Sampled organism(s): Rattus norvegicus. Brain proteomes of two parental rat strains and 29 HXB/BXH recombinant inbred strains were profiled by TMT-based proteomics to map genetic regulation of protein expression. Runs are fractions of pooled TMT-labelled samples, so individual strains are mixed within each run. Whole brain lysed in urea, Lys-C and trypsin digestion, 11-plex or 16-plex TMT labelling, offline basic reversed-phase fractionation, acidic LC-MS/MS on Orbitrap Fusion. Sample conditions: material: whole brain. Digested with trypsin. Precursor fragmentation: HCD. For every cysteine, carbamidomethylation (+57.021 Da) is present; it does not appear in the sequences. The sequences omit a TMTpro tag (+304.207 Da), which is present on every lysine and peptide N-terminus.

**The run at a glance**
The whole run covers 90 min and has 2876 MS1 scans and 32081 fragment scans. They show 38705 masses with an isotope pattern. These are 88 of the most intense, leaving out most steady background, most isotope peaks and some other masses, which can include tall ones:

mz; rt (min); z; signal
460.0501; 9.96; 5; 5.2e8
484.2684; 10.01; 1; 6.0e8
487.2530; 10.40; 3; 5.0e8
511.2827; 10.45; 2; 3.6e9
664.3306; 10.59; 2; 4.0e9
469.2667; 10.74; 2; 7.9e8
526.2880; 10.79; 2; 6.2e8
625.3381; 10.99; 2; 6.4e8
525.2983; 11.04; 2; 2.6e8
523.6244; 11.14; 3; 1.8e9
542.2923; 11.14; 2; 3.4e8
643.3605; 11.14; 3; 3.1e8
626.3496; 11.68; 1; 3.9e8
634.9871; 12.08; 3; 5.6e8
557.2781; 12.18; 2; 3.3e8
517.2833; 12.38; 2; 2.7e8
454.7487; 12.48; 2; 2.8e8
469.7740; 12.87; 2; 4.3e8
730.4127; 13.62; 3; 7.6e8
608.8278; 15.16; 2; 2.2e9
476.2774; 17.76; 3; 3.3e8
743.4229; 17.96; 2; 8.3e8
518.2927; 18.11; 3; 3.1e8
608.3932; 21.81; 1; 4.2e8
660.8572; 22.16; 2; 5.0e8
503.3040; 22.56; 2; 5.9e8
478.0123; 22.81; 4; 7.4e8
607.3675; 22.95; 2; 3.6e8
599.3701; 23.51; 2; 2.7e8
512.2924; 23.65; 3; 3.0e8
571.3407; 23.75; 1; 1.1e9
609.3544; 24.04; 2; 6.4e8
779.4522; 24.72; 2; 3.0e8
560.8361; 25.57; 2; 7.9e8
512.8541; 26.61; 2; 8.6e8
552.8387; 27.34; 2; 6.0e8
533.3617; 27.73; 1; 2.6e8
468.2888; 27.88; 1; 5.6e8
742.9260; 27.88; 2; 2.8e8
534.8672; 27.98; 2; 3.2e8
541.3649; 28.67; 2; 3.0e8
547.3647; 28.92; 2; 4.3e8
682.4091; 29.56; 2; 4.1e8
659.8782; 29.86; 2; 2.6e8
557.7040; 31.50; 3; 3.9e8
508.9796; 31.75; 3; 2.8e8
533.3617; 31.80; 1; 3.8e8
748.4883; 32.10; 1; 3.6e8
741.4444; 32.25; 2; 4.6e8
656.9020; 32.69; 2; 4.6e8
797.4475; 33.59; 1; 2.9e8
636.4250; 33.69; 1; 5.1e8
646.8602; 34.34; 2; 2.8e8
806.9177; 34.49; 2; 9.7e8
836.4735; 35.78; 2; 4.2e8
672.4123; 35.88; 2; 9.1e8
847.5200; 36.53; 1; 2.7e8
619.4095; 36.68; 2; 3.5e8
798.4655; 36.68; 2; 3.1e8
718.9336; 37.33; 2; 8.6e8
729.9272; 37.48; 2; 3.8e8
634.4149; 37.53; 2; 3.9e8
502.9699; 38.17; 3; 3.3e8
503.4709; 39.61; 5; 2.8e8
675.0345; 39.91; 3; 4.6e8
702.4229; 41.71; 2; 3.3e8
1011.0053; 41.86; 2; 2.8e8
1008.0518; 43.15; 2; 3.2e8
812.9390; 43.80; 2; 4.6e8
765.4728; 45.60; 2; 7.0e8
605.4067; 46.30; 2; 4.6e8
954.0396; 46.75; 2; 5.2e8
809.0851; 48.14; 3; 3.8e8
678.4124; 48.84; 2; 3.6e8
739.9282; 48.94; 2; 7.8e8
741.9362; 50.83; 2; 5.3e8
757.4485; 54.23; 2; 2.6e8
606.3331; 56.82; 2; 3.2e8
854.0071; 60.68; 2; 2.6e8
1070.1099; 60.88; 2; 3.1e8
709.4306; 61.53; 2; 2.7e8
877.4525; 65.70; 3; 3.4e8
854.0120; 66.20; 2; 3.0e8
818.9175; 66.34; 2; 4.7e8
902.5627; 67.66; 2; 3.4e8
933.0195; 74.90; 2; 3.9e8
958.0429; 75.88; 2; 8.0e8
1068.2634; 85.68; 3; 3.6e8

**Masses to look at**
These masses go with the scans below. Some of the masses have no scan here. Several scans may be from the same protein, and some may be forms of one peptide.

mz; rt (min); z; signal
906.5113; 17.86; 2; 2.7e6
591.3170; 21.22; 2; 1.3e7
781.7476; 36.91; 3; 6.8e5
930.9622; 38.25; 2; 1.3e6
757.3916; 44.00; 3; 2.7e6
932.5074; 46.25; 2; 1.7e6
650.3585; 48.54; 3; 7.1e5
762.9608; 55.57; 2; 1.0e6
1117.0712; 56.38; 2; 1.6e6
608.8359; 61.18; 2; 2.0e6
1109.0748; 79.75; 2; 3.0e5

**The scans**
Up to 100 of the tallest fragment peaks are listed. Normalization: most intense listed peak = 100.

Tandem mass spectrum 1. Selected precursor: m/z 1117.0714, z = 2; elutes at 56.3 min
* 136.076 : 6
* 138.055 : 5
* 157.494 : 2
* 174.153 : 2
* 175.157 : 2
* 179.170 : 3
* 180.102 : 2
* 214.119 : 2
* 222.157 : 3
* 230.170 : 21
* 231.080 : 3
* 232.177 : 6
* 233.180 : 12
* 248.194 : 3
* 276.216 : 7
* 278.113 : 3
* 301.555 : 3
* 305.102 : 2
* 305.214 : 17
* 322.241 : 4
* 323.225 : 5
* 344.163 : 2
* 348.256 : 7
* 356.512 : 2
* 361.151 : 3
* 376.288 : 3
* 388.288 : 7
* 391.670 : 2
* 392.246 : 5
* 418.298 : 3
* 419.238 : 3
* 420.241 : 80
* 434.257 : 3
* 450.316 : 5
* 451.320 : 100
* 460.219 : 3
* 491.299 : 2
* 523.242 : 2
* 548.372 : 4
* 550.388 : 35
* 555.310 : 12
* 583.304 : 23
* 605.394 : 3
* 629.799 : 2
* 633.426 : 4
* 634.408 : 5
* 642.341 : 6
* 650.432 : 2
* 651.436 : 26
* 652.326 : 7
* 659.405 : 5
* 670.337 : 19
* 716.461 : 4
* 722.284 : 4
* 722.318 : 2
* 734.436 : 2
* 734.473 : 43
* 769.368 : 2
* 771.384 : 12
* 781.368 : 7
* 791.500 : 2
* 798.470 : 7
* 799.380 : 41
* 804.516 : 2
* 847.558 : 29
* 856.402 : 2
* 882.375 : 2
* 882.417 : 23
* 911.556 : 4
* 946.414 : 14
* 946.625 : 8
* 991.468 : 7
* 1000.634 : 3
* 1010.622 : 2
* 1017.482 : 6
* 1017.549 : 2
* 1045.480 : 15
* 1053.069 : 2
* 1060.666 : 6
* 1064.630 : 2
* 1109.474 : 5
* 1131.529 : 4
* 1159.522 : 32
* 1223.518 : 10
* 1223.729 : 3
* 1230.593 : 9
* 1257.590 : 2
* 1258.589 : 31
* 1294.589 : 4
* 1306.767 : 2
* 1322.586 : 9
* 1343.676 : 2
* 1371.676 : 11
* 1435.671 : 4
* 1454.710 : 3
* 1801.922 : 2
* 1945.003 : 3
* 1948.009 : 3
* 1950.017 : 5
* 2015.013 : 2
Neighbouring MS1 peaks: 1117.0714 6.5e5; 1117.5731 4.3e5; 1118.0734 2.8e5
Assigned peaks:
* 451.320 = y1
* 550.388 = y2
* 651.436 = y3
* 798.470 = y4
* 911.556 = y5
* 1010.622 = y6
* 420.241 = b1
* 583.304 = b2
* 670.337 = b3
* 799.380 = b4
* 946.414 = b5
* 1109.474 = b6
* 1223.518 = b7
* 1322.586 = b8
* 1435.671 = b9
* 633.426 = y3-H2O
* 634.408 = y3-NH3
* 734.473 = y4-CH4SO
* 847.558 = y5-CH4SO
* 946.625 = y6-CH4SO
* 1060.666 = y7-CH4SO
* 1223.729 = y8-CH4SO
* 652.326 = b3-H2O
* 781.368 = b4-H2O
* 882.417 = b5-CH4SO
* 1045.480 = b6-CH4SO
* 1159.522 = b7-CH4SO
* 1258.589 = b8-CH4SO
* 1371.676 = b9-CH4SO
* 392.246 = a1
* 555.310 = a2
* 642.341 = a3
* 771.384 = a4
* 1294.589 = a8
* 214.119 = int NV
* 278.113 = int YN
* 136.076 = imm. Y
* 305.214 = cleaved tag
Possible peptides:
- DYSEM[+15.9949]YNVIM[+15.9949]TVK (near certain)
Source protein: Sodium-dependent neutral amino acid transporter SLC6A17 (Slc6a17, P31662)

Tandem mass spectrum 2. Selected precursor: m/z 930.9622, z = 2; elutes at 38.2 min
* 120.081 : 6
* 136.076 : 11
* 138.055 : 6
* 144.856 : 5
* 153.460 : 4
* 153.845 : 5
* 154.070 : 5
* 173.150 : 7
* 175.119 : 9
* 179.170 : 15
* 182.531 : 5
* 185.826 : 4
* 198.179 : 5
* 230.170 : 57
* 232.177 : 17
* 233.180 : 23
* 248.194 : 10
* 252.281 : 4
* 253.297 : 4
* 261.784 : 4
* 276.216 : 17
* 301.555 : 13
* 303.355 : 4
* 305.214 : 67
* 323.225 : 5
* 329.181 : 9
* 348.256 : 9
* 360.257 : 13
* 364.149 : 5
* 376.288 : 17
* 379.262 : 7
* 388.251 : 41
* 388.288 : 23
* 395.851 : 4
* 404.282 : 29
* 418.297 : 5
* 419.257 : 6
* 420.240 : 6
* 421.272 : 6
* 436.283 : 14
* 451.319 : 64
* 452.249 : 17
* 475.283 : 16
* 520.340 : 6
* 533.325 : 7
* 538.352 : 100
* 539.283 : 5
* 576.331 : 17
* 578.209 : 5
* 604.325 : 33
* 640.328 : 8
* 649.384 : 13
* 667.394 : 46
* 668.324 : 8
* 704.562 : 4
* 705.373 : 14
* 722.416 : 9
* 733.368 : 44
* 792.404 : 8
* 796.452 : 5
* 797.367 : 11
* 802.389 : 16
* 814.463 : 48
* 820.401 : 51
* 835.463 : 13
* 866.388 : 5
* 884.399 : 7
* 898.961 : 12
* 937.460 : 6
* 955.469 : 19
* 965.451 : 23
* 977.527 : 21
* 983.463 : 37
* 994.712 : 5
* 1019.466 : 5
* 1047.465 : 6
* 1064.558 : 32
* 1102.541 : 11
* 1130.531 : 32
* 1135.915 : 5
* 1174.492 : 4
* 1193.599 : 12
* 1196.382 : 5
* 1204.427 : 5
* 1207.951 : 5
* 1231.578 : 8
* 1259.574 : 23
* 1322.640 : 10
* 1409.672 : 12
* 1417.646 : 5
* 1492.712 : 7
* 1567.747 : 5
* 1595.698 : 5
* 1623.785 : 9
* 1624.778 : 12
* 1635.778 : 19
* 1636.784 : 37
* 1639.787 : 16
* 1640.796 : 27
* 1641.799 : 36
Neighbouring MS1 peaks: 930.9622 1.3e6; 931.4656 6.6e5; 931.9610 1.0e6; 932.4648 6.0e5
Assigned peaks:
* 451.319 = y1
* 538.352 = y2
* 667.394 = y3
* 814.463 = y4
* 977.527 = y5
* 1064.558 = y6
* 1193.599 = y7
* 1322.640 = y8
* 1409.672 = y9
* 452.249 = b1
* 539.283 = b2
* 668.324 = b3
* 797.367 = b4
* 884.399 = b5
* 1047.465 = b6
* 520.340 = y2-H2O
* 649.384 = y3-H2O
* 796.452 = y4-H2O
* 475.283 = b2-CH4SO
* 604.325 = b3-CH4SO
* 733.368 = b4-CH4SO
* 820.401 = b5-CH4SO
* 866.388 = b5-H2O
* 983.463 = b6-CH4SO
* 1130.531 = b7-CH4SO
* 1259.574 = b8-CH4SO
* 640.328 = a3
* 1019.466 = a6
* 898.961 = prec-CH4SO++
* 364.149 = int FES
* 120.081 = imm. F
* 136.076 = imm. Y
* 305.214 = cleaved tag
Possible peptides:
- M[+15.9949]SEESYFESK (near certain)
Source protein: Mitogen-activated protein kinase kinase kinase 20 (Map3k20, A0A8I5Y262)

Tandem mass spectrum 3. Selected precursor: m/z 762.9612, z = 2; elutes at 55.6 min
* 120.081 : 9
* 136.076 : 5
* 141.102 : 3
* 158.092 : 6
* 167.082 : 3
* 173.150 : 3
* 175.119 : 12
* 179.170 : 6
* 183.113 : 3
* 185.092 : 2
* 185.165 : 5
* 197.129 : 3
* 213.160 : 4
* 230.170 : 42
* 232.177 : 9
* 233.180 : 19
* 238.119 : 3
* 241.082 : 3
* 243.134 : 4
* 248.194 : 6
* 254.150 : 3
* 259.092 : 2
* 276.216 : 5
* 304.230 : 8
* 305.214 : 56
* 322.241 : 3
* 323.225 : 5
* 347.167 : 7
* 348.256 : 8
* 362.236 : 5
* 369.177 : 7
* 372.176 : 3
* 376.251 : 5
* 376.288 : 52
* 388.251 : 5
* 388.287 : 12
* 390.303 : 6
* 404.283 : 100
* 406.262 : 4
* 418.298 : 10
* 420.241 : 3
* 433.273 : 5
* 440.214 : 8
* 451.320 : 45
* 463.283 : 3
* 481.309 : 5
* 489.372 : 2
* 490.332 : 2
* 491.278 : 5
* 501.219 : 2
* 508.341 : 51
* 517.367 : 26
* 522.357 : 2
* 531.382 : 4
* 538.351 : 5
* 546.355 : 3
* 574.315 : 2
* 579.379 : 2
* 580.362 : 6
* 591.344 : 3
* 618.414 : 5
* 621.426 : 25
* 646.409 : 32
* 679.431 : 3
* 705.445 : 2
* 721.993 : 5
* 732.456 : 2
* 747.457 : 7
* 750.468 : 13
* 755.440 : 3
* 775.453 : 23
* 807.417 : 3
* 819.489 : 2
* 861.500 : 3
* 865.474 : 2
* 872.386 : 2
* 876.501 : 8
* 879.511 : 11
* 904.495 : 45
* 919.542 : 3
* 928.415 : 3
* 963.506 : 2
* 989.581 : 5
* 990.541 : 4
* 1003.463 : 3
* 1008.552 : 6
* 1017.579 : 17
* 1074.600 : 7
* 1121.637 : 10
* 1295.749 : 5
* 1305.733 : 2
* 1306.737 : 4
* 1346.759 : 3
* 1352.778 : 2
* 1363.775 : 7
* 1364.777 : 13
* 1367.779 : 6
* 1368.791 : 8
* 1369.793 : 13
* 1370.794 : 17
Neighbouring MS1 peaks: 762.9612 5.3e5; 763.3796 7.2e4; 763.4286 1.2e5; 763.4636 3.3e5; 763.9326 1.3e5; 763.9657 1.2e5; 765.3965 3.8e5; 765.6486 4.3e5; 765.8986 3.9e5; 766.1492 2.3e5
Assigned peaks:
* 451.320 = y1
* 508.341 = y2
* 621.426 = y3
* 750.468 = y4
* 879.511 = y5
* 1008.552 = y6
* 1121.637 = y7
* 404.283 = b1
* 517.367 = b2
* 646.409 = b3
* 775.453 = b4
* 904.495 = b5
* 1017.579 = b6
* 1074.600 = b7
* 490.332 = y2-H2O
* 732.456 = y4-H2O
* 861.500 = y5-H2O
* 990.541 = y6-H2O
* 376.288 = a1
* 489.372 = a2
* 618.414 = a3
* 747.457 = a4
* 876.501 = a5
* 989.581 = a6
* 241.082 = int EE-H2O
* 243.134 = int LE
* 259.092 = int EE
* 372.176 = int LEE
* 501.219 = int LEEE
* 305.214 = cleaved tag
Possible peptides:
- VLEEELGK (near certain)
Source protein: Atypical kinase COQ8B, mitochondrial (Coq8b, Q6AY19)

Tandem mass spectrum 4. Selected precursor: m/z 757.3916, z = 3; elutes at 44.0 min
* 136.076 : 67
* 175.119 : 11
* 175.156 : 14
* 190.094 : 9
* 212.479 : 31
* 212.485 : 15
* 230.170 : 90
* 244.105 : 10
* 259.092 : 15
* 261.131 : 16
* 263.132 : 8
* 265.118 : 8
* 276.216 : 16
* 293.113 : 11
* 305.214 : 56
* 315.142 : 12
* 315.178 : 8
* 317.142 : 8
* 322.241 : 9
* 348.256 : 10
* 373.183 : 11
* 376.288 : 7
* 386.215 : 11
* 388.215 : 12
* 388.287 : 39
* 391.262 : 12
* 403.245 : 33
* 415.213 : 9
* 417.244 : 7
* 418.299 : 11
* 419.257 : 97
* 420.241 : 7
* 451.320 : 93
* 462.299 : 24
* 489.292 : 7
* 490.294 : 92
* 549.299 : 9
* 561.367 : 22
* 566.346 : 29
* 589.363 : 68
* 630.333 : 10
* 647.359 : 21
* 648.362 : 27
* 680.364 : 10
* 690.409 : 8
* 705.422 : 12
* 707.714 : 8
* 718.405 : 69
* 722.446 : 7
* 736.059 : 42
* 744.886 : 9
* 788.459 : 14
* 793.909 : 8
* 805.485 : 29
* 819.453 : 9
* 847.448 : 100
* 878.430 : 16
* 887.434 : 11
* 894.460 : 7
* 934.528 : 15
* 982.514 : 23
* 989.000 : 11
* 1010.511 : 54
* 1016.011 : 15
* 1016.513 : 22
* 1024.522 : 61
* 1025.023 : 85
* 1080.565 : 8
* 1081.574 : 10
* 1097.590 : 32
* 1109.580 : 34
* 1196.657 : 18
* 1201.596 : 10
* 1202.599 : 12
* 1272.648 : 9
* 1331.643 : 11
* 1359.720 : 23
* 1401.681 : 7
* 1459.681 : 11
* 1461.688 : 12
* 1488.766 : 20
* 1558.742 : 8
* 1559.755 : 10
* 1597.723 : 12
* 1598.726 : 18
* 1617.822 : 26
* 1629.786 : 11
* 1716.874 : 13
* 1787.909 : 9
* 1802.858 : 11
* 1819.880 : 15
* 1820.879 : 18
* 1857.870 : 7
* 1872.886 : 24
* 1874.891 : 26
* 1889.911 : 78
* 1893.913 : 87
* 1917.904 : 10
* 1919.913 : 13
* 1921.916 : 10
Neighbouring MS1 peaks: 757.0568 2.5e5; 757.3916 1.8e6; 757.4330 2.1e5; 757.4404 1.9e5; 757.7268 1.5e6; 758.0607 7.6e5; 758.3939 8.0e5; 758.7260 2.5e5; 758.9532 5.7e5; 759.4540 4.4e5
Assigned peaks:
* 451.320 = y1
* 566.346 = y2
* 722.446 = y3
* 419.257 = b1
* 490.294 = b2
* 589.363 = b3
* 718.405 = b4
* 847.448 = b5
* 1010.511 = b6
* 1109.580 = b7
* 1272.648 = b8
* 1401.681 = b9
* 705.422 = y3-NH3
* 805.485 = y4-CH4SO
* 934.528 = y5-CH4SO
* 1097.590 = y6-CH4SO
* 1196.657 = y7-CH4SO
* 1359.720 = y8-CH4SO
* 1488.766 = y9-CH4SO
* 1716.874 = y11-CH4SO
* 1787.909 = y12-CH4SO
* 391.262 = a1
* 462.299 = a2
* 561.367 = a3
* 690.409 = a4
* 819.453 = a5
* 982.514 = a6
* 736.059 = prec-CH4SO+++
* 136.076 = imm. Y
* 305.214 = cleaved tag
Possible peptides:
- NAVEEYVYEM[+15.9949]RDK (near certain)
Source protein: Heat shock 70 kDa protein 4 (Hspa4, O88600)

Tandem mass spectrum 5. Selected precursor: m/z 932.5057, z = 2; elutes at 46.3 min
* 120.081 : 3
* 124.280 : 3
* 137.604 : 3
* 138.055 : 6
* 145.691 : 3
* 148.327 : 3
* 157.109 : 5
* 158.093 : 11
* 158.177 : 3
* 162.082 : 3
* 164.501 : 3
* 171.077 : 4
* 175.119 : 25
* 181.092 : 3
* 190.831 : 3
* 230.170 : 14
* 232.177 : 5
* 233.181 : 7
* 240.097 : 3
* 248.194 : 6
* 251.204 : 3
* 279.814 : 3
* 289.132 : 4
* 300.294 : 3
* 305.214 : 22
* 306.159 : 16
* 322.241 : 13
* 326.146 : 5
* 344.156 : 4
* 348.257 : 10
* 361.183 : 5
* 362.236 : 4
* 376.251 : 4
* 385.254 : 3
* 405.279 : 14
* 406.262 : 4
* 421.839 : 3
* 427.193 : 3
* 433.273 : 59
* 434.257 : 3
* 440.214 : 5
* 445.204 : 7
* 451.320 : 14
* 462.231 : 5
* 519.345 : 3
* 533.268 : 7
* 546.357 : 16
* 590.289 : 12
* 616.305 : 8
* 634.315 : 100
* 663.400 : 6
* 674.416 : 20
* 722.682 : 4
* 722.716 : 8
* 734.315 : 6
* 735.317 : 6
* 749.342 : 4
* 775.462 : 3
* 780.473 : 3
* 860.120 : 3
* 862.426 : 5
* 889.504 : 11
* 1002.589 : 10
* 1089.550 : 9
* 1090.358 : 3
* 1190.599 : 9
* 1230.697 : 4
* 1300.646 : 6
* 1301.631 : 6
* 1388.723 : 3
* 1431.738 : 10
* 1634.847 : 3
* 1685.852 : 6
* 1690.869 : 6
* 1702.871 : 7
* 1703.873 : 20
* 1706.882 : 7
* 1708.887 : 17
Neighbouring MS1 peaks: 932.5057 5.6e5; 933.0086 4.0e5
Assigned peaks:
* 175.119 = y1
* 361.183 = y3
* 462.231 = y4
* 533.268 = y5
* 634.315 = y6
* 749.342 = y7
* 862.426 = y8
* 1089.550 = y11
* 1190.599 = y12
* 1431.738 = y14
* 433.273 = b1
* 546.357 = b2
* 674.416 = b3
* 775.462 = b4
* 889.504 = b6
* 1002.589 = b7
* 1230.697 = b9
* 157.109 = y1-H2O
* 158.093 = y1-NH3
* 344.156 = y3-NH3
* 445.204 = y4-NH3
* 616.305 = y6-H2O
* 1300.646 = y13-H2O
* 1301.631 = y13-NH3
* 405.279 = a1
* 305.214 = cleaved tag
Possible peptides:
- QLQTGGIIDTATGER (near certain)
Source protein: Microtubule-actin crosslinking factor 1 (Macf1, M9MMM9)

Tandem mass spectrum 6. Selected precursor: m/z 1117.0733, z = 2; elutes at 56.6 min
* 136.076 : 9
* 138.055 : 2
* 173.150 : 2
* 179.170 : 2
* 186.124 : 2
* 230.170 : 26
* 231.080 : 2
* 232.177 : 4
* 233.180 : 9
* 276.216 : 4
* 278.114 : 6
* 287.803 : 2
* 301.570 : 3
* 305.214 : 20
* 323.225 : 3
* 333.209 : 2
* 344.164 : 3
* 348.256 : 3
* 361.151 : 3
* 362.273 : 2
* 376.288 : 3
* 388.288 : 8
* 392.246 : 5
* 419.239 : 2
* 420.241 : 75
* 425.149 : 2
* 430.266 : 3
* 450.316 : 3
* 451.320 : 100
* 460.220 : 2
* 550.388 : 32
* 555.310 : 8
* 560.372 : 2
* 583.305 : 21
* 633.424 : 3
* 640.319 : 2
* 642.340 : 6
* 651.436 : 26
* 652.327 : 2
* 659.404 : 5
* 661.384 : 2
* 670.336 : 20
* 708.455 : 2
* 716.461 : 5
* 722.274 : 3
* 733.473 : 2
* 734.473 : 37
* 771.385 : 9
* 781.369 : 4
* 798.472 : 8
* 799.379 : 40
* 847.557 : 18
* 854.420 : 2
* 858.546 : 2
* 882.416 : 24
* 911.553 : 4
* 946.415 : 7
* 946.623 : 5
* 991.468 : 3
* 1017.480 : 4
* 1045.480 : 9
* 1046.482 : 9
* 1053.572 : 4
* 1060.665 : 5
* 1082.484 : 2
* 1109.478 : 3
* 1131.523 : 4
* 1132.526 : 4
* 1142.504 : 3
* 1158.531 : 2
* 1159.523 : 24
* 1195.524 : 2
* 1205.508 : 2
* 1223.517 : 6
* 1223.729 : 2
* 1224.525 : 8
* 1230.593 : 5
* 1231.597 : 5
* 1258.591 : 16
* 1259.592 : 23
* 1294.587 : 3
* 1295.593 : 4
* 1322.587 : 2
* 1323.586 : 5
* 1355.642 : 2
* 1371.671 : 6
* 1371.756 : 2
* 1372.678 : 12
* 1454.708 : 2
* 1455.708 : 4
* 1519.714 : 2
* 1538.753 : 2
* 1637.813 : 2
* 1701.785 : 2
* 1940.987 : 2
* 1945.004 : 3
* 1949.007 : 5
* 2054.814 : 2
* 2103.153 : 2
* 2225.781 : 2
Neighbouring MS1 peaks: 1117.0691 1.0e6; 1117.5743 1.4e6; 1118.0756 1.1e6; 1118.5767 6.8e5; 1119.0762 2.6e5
Same precursor as scan 1 and at about the same time. Shared peaks include that scan's b6, b7, b8, y1, y2, y3, y4 and y5.
Assigned peaks:
* 451.320 = y1
* 550.388 = y2
* 651.436 = y3
* 798.472 = y4
* 911.553 = y5
* 420.241 = b1
* 583.305 = b2
* 670.336 = b3
* 799.379 = b4
* 946.415 = b5
* 1109.478 = b6
* 1223.517 = b7
* 1322.587 = b8
* 633.424 = y3-H2O
* 734.473 = y4-CH4SO
* 847.557 = y5-CH4SO
* 946.623 = y6-CH4SO
* 1060.665 = y7-CH4SO
* 1223.729 = y8-CH4SO
* 652.327 = b3-H2O
* 781.369 = b4-H2O
* 882.416 = b5-CH4SO
* 1045.480 = b6-CH4SO
* 1159.523 = b7-CH4SO
* 1205.508 = b7-H2O
* 1258.591 = b8-CH4SO
* 1371.671 = b9-CH4SO
* 392.246 = a1
* 555.310 = a2
* 642.340 = a3
* 771.385 = a4
* 1195.524 = a7
* 1294.587 = a8
* 278.114 = int YN
* 425.149 = int M[+15.9949]YN
* 136.076 = imm. Y
* 305.214 = cleaved tag
* 1046.482 = b6-CH4SO 13C
* 1224.525 = b7 13C
* 1259.592 = b8-CH4SO 13C
* 1295.593 = a8 13C
Possible peptides:
- DYSEM[+15.9949]YNVIM[+15.9949]TVK (near certain)
Source protein: Sodium-dependent neutral amino acid transporter SLC6A17 (Slc6a17, P31662)

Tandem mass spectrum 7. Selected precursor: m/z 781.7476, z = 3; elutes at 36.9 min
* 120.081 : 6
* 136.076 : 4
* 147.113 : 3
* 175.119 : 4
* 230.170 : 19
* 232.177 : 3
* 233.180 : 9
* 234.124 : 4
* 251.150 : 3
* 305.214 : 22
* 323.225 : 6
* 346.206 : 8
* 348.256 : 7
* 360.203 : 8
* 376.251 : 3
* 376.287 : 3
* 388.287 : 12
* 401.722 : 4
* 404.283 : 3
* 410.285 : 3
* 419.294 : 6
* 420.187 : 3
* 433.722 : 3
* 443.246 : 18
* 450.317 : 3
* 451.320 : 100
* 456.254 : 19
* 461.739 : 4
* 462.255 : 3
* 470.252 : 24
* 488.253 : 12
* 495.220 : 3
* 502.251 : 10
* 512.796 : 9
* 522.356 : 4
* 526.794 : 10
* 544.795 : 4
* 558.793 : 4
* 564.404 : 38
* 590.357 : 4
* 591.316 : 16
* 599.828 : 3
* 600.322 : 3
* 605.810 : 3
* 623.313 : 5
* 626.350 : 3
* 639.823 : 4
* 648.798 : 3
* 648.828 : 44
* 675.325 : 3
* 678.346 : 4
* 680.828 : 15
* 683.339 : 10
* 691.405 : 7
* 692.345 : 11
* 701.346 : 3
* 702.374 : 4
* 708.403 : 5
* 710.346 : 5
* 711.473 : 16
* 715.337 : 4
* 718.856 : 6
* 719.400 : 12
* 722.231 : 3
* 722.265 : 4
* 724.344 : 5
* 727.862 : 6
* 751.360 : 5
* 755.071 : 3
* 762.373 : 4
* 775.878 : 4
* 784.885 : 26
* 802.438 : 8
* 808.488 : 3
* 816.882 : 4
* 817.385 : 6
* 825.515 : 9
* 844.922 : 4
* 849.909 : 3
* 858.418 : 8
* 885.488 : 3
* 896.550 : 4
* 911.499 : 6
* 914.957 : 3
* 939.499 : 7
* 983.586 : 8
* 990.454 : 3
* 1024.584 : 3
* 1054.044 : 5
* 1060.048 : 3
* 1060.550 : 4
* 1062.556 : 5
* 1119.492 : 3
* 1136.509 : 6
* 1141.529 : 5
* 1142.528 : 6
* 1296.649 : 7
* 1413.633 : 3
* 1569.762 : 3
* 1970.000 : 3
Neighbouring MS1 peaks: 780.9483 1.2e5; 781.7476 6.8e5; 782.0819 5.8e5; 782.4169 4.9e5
Assigned peaks:
* 451.320 = y1
* 564.404 = y2
* 711.473 = y3
* 825.515 = y4
* 896.550 = y5
* 983.586 = y6
* 590.357 = b2
* 719.400 = b3
* 360.203 = b3++
* 433.722 = b4++
* 502.251 = b5++
* 558.793 = b6++
* 623.313 = b7++
* 680.828 = b8++
* 724.344 = b9++
* 816.882 = b11++
* 808.488 = y4-NH3
* 702.374 = b3-NH3
* 802.438 = b4-CH4SO
* 939.499 = b5-CH4SO
* 1296.649 = b8-CH4SO
* 715.337 = b9-H2O++
* 691.405 = a3
* 420.187 = int SANF
* 495.220 = int HLED
* 120.081 = imm. F
* 305.214 = cleaved tag
* 817.385 = b11++ 13C
Possible peptides:
- REEM[+15.9949]HLEDSANFIK (near certain)
Source protein: Sarcoplasmic/endoplasmic reticulum calcium ATPase 2 (Atp2a2, P11507)

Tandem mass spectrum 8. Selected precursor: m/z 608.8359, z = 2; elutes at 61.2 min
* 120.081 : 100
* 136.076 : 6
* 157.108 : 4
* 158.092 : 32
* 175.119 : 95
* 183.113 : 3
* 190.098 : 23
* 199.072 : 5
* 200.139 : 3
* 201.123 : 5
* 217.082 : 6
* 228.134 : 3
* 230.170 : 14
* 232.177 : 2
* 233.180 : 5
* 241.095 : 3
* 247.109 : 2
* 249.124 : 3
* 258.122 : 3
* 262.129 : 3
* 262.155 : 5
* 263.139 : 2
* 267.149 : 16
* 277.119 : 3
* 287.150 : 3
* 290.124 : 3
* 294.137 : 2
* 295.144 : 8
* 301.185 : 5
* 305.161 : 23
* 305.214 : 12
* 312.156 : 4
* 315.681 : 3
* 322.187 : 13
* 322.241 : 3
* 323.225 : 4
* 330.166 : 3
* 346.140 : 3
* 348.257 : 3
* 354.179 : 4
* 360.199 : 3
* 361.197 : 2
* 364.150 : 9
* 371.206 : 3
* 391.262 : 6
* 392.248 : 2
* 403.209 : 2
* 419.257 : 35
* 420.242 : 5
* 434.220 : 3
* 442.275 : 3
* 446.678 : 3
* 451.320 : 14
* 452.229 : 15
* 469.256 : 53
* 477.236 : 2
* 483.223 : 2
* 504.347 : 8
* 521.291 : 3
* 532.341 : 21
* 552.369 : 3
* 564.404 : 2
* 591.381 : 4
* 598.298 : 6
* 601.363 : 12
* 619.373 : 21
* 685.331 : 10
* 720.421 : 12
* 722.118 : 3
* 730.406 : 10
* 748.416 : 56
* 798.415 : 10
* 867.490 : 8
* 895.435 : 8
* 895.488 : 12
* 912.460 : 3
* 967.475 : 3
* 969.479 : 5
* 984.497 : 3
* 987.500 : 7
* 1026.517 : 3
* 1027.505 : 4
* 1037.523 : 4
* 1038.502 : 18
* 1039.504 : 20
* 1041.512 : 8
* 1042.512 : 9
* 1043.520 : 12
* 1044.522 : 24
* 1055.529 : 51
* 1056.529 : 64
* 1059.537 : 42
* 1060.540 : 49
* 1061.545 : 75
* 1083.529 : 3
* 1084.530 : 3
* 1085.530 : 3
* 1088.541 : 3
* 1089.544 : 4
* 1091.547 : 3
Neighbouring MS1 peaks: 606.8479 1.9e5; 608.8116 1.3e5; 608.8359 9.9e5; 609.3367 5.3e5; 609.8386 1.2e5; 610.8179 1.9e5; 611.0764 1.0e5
Assigned peaks:
* 175.119 = y1
* 322.187 = y2
* 469.256 = y3
* 598.298 = y4
* 685.331 = y5
* 798.415 = y6
* 419.257 = b1
* 532.341 = b2
* 619.373 = b3
* 748.416 = b4
* 895.488 = b5
* 157.108 = y1-H2O
* 158.092 = y1-NH3
* 305.161 = y2-NH3
* 452.229 = y3-NH3
* 601.363 = b3-H2O
* 730.406 = b4-H2O
* 391.262 = a1
* 504.347 = a2
* 591.381 = a3
* 720.421 = a4
* 867.490 = a5
* 183.113 = int LS-H2O
* 199.072 = int SE-H2O
* 201.123 = int LS
* 217.082 = int SE
* 249.124 = int EF-CO
* 267.149 = int FF-CO
* 277.119 = int EF
* 295.144 = int FF
* 312.156 = int LSE-H2O
* 330.166 = int LSE
* 346.140 = int SEF-H2O
* 364.150 = int SEF
* 477.236 = int LSEF
* 120.081 = imm. F
* 305.214 = cleaved tag
Possible peptides:
- NLSEFFR (near certain)
Source protein: Phosphatidylserine decarboxylase proenzyme, mitochondrial (Pisd, D3ZAW2)

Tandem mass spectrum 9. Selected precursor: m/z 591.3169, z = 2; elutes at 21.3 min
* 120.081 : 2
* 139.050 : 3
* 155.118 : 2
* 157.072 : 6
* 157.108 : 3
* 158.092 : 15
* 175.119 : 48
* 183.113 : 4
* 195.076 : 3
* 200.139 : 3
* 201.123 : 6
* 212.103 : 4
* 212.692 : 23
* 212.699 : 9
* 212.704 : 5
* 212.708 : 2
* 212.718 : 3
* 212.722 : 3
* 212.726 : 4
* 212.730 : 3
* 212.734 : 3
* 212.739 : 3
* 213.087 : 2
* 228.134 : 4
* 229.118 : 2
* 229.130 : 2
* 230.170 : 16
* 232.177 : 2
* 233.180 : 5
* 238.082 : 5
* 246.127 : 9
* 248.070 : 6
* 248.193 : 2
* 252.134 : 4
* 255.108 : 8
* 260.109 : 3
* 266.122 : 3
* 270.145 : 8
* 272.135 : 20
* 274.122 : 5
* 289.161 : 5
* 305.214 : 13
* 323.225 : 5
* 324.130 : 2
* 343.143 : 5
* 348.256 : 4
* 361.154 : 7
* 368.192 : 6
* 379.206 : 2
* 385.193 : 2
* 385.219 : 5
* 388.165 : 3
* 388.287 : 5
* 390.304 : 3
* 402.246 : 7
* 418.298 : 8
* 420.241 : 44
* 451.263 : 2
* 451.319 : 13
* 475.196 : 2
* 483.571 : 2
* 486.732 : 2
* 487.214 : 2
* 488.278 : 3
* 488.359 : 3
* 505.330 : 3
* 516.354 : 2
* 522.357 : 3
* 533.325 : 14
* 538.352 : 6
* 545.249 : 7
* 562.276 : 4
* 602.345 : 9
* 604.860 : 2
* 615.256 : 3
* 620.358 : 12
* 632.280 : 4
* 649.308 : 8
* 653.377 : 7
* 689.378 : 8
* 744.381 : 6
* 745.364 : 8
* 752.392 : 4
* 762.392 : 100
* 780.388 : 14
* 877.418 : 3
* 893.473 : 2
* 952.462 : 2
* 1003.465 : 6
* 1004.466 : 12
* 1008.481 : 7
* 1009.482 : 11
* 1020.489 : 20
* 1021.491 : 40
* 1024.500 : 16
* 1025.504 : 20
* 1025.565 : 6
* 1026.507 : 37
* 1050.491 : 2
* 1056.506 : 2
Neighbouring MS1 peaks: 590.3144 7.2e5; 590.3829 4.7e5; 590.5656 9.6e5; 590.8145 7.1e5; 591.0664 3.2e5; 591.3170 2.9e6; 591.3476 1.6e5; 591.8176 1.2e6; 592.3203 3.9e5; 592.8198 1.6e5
Assigned peaks:
* 175.119 = y1
* 289.161 = y2
* 402.246 = y3
* 562.276 = y4
* 649.308 = y5
* 762.392 = y6
* 420.241 = b1
* 533.325 = b2
* 620.358 = b3
* 780.388 = b4
* 893.473 = b5
* 157.108 = y1-H2O
* 158.092 = y1-NH3
* 272.135 = y2-NH3
* 385.219 = y3-NH3
* 545.249 = y4-NH3
* 632.280 = y5-NH3
* 744.381 = y6-H2O
* 745.364 = y6-NH3
* 602.345 = b3-H2O
* 505.330 = a2
* 752.392 = a4
* 183.113 = int IS-H2O
* 200.139 = int LN-CO
* 201.123 = int IS
* 228.134 = int LN
* 246.127 = int CL-CO
* 248.070 = int SC
* 274.122 = int CL
* 343.143 = int ISC-H2O
* 361.154 = int ISC
* 388.165 = int CLN
* 475.196 = int SCLN
* 305.214 = cleaved tag
Possible peptides:
- DISCLNR (near certain)
Source protein: Mitochondrial import inner membrane translocase subunit TIM50 (Timm50, D3ZJX5)

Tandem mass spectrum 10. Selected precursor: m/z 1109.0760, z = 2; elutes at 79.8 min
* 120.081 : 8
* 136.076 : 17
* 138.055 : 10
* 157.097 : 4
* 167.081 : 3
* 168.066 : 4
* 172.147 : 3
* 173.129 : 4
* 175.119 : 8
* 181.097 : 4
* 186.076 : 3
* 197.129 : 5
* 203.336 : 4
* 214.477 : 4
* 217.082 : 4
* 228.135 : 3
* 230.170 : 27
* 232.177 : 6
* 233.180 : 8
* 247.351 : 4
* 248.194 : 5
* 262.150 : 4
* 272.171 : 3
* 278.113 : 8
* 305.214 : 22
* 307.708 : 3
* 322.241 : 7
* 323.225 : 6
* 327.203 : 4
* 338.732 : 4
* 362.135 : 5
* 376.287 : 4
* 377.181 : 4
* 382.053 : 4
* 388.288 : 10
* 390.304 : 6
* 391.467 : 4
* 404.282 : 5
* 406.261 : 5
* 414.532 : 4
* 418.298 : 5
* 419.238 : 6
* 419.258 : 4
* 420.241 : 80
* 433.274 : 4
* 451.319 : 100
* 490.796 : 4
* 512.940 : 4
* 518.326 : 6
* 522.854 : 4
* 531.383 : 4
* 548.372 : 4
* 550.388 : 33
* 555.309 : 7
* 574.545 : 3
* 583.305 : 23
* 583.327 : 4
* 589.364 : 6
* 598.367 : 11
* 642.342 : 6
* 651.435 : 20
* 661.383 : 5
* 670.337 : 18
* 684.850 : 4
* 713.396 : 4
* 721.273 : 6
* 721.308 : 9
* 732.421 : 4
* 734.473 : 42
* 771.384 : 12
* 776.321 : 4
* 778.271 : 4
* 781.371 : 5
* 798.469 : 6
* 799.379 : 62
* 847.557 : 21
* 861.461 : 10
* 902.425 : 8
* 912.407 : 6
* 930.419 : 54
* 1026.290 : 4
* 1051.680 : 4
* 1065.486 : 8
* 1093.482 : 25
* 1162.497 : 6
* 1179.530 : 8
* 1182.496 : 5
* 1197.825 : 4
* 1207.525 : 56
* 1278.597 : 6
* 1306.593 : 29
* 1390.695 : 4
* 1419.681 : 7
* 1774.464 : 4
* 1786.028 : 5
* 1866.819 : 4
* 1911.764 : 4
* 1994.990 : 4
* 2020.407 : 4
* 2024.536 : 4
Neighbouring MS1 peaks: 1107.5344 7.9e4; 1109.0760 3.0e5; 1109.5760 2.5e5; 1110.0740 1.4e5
Relative to scan 1, this peptide measures about 15.99 Da lighter. Recurring here: scan 1's b1, b2, b3, b4, y1, y2, y3 and y4. Moved by the same mass: that scan's b5 to 930.419, b6 to 1093.482, b7 to 1207.525, b8 to 1306.593, b9 to 1419.681.
Assigned peaks:
* 451.319 = y1
* 550.388 = y2
* 651.435 = y3
* 798.469 = y4
* 420.241 = b1
* 583.305 = b2
* 670.337 = b3
* 799.379 = b4
* 930.419 = b5
* 1093.482 = b6
* 1207.525 = b7
* 1306.593 = b8
* 1419.681 = b9
* 734.473 = y4-CH4SO
* 847.557 = y5-CH4SO
* 781.371 = b4-H2O
* 912.407 = b5-H2O
* 555.309 = a2
* 642.342 = a3
* 771.384 = a4
* 902.425 = a5
* 1065.486 = a6
* 1179.530 = a7
* 1278.597 = a8
* 217.082 = int SE
* 278.113 = int YN
* 327.203 = int NVI
* 377.181 = int YNV
* 136.076 = imm. Y
* 305.214 = cleaved tag
Possible peptides:
- DYSEMYNVIM[+15.9949]TVK (near certain)
Source protein: Sodium-dependent neutral amino acid transporter SLC6A17 (Slc6a17, P31662)

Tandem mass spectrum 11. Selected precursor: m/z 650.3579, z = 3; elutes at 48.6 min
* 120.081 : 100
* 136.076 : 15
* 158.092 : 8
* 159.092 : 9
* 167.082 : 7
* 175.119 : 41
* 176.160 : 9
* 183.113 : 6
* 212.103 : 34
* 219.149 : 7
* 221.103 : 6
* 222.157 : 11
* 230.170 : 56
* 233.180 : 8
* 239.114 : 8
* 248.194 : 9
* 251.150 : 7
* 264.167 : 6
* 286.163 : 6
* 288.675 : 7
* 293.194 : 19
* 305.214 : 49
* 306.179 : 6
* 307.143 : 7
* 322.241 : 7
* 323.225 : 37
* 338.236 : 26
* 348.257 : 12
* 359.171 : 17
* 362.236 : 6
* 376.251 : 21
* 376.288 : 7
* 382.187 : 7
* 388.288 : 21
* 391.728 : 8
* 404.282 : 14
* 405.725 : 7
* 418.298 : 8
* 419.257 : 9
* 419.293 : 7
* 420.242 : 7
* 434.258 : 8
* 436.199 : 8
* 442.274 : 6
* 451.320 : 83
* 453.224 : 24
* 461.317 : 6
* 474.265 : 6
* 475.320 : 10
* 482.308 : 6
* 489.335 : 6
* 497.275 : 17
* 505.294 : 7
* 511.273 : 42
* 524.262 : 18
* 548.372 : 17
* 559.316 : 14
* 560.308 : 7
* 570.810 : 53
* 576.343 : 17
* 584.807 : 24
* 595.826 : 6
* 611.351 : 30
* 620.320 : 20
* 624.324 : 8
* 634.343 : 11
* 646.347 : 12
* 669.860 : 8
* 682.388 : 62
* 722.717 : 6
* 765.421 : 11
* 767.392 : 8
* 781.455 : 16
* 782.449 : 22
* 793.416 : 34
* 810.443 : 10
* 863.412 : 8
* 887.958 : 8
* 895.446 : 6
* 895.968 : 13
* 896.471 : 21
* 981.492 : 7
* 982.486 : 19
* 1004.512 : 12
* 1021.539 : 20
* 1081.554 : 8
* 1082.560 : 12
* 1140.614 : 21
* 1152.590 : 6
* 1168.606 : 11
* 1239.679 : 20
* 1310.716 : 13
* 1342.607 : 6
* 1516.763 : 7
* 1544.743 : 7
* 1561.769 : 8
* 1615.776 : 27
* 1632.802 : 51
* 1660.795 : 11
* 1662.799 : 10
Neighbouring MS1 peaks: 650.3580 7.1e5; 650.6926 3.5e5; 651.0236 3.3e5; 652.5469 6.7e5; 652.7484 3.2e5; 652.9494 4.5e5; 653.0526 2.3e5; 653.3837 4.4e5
Assigned peaks:
* 451.320 = y1
* 611.351 = y2
* 306.179 = y2++
* 682.388 = y3
* 781.455 = y4
* 461.317 = b1
* 576.343 = b2
* 288.675 = b2++
* 810.443 = b4
* 405.725 = b4++
* 1021.539 = b6
* 511.273 = b6++
* 1168.606 = b7
* 584.807 = b7++
* 634.343 = b8++
* 669.860 = b9++
* 559.316 = b2-NH3
* 646.347 = b3-NH3
* 793.416 = b4-NH3
* 1004.512 = b6-NH3
* 782.449 = a4
* 1140.614 = a7
* 359.171 = int FPN
* 120.081 = imm. F
* 305.214 = cleaved tag
Possible peptides:
- RDSFPNFVACK (near certain)
Source protein: NADH dehydrogenase [ubiquinone] 1 beta subcomplex subunit 7 (Ndufb7, D3ZLT1)

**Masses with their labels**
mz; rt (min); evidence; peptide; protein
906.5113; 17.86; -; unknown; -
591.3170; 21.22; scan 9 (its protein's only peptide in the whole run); DISCLNR; Timm50 (rests on one peptide)
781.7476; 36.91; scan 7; REEM[+15.9949]HLEDSANFIK; Atp2a2
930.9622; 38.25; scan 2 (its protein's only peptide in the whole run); M[+15.9949]SEESYFESK; Map3k20 (rests on one peptide)
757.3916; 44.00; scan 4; NAVEEYVYEM[+15.9949]RDK; Hspa4
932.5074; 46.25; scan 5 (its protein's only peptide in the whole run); QLQTGGIIDTATGER; Macf1 (rests on one peptide)
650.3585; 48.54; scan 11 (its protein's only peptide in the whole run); RDSFPNFVACK; Ndufb7 (rests on one peptide)
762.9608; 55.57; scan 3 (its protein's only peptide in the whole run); VLEEELGK; Coq8b (rests on one peptide)
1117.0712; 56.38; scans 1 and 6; DYSEM[+15.9949]YNVIM[+15.9949]TVK; Slc6a17
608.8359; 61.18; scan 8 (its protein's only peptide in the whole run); NLSEFFR; Pisd (rests on one peptide)
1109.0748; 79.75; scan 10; DYSEMYNVIM[+15.9949]TVK; Slc6a17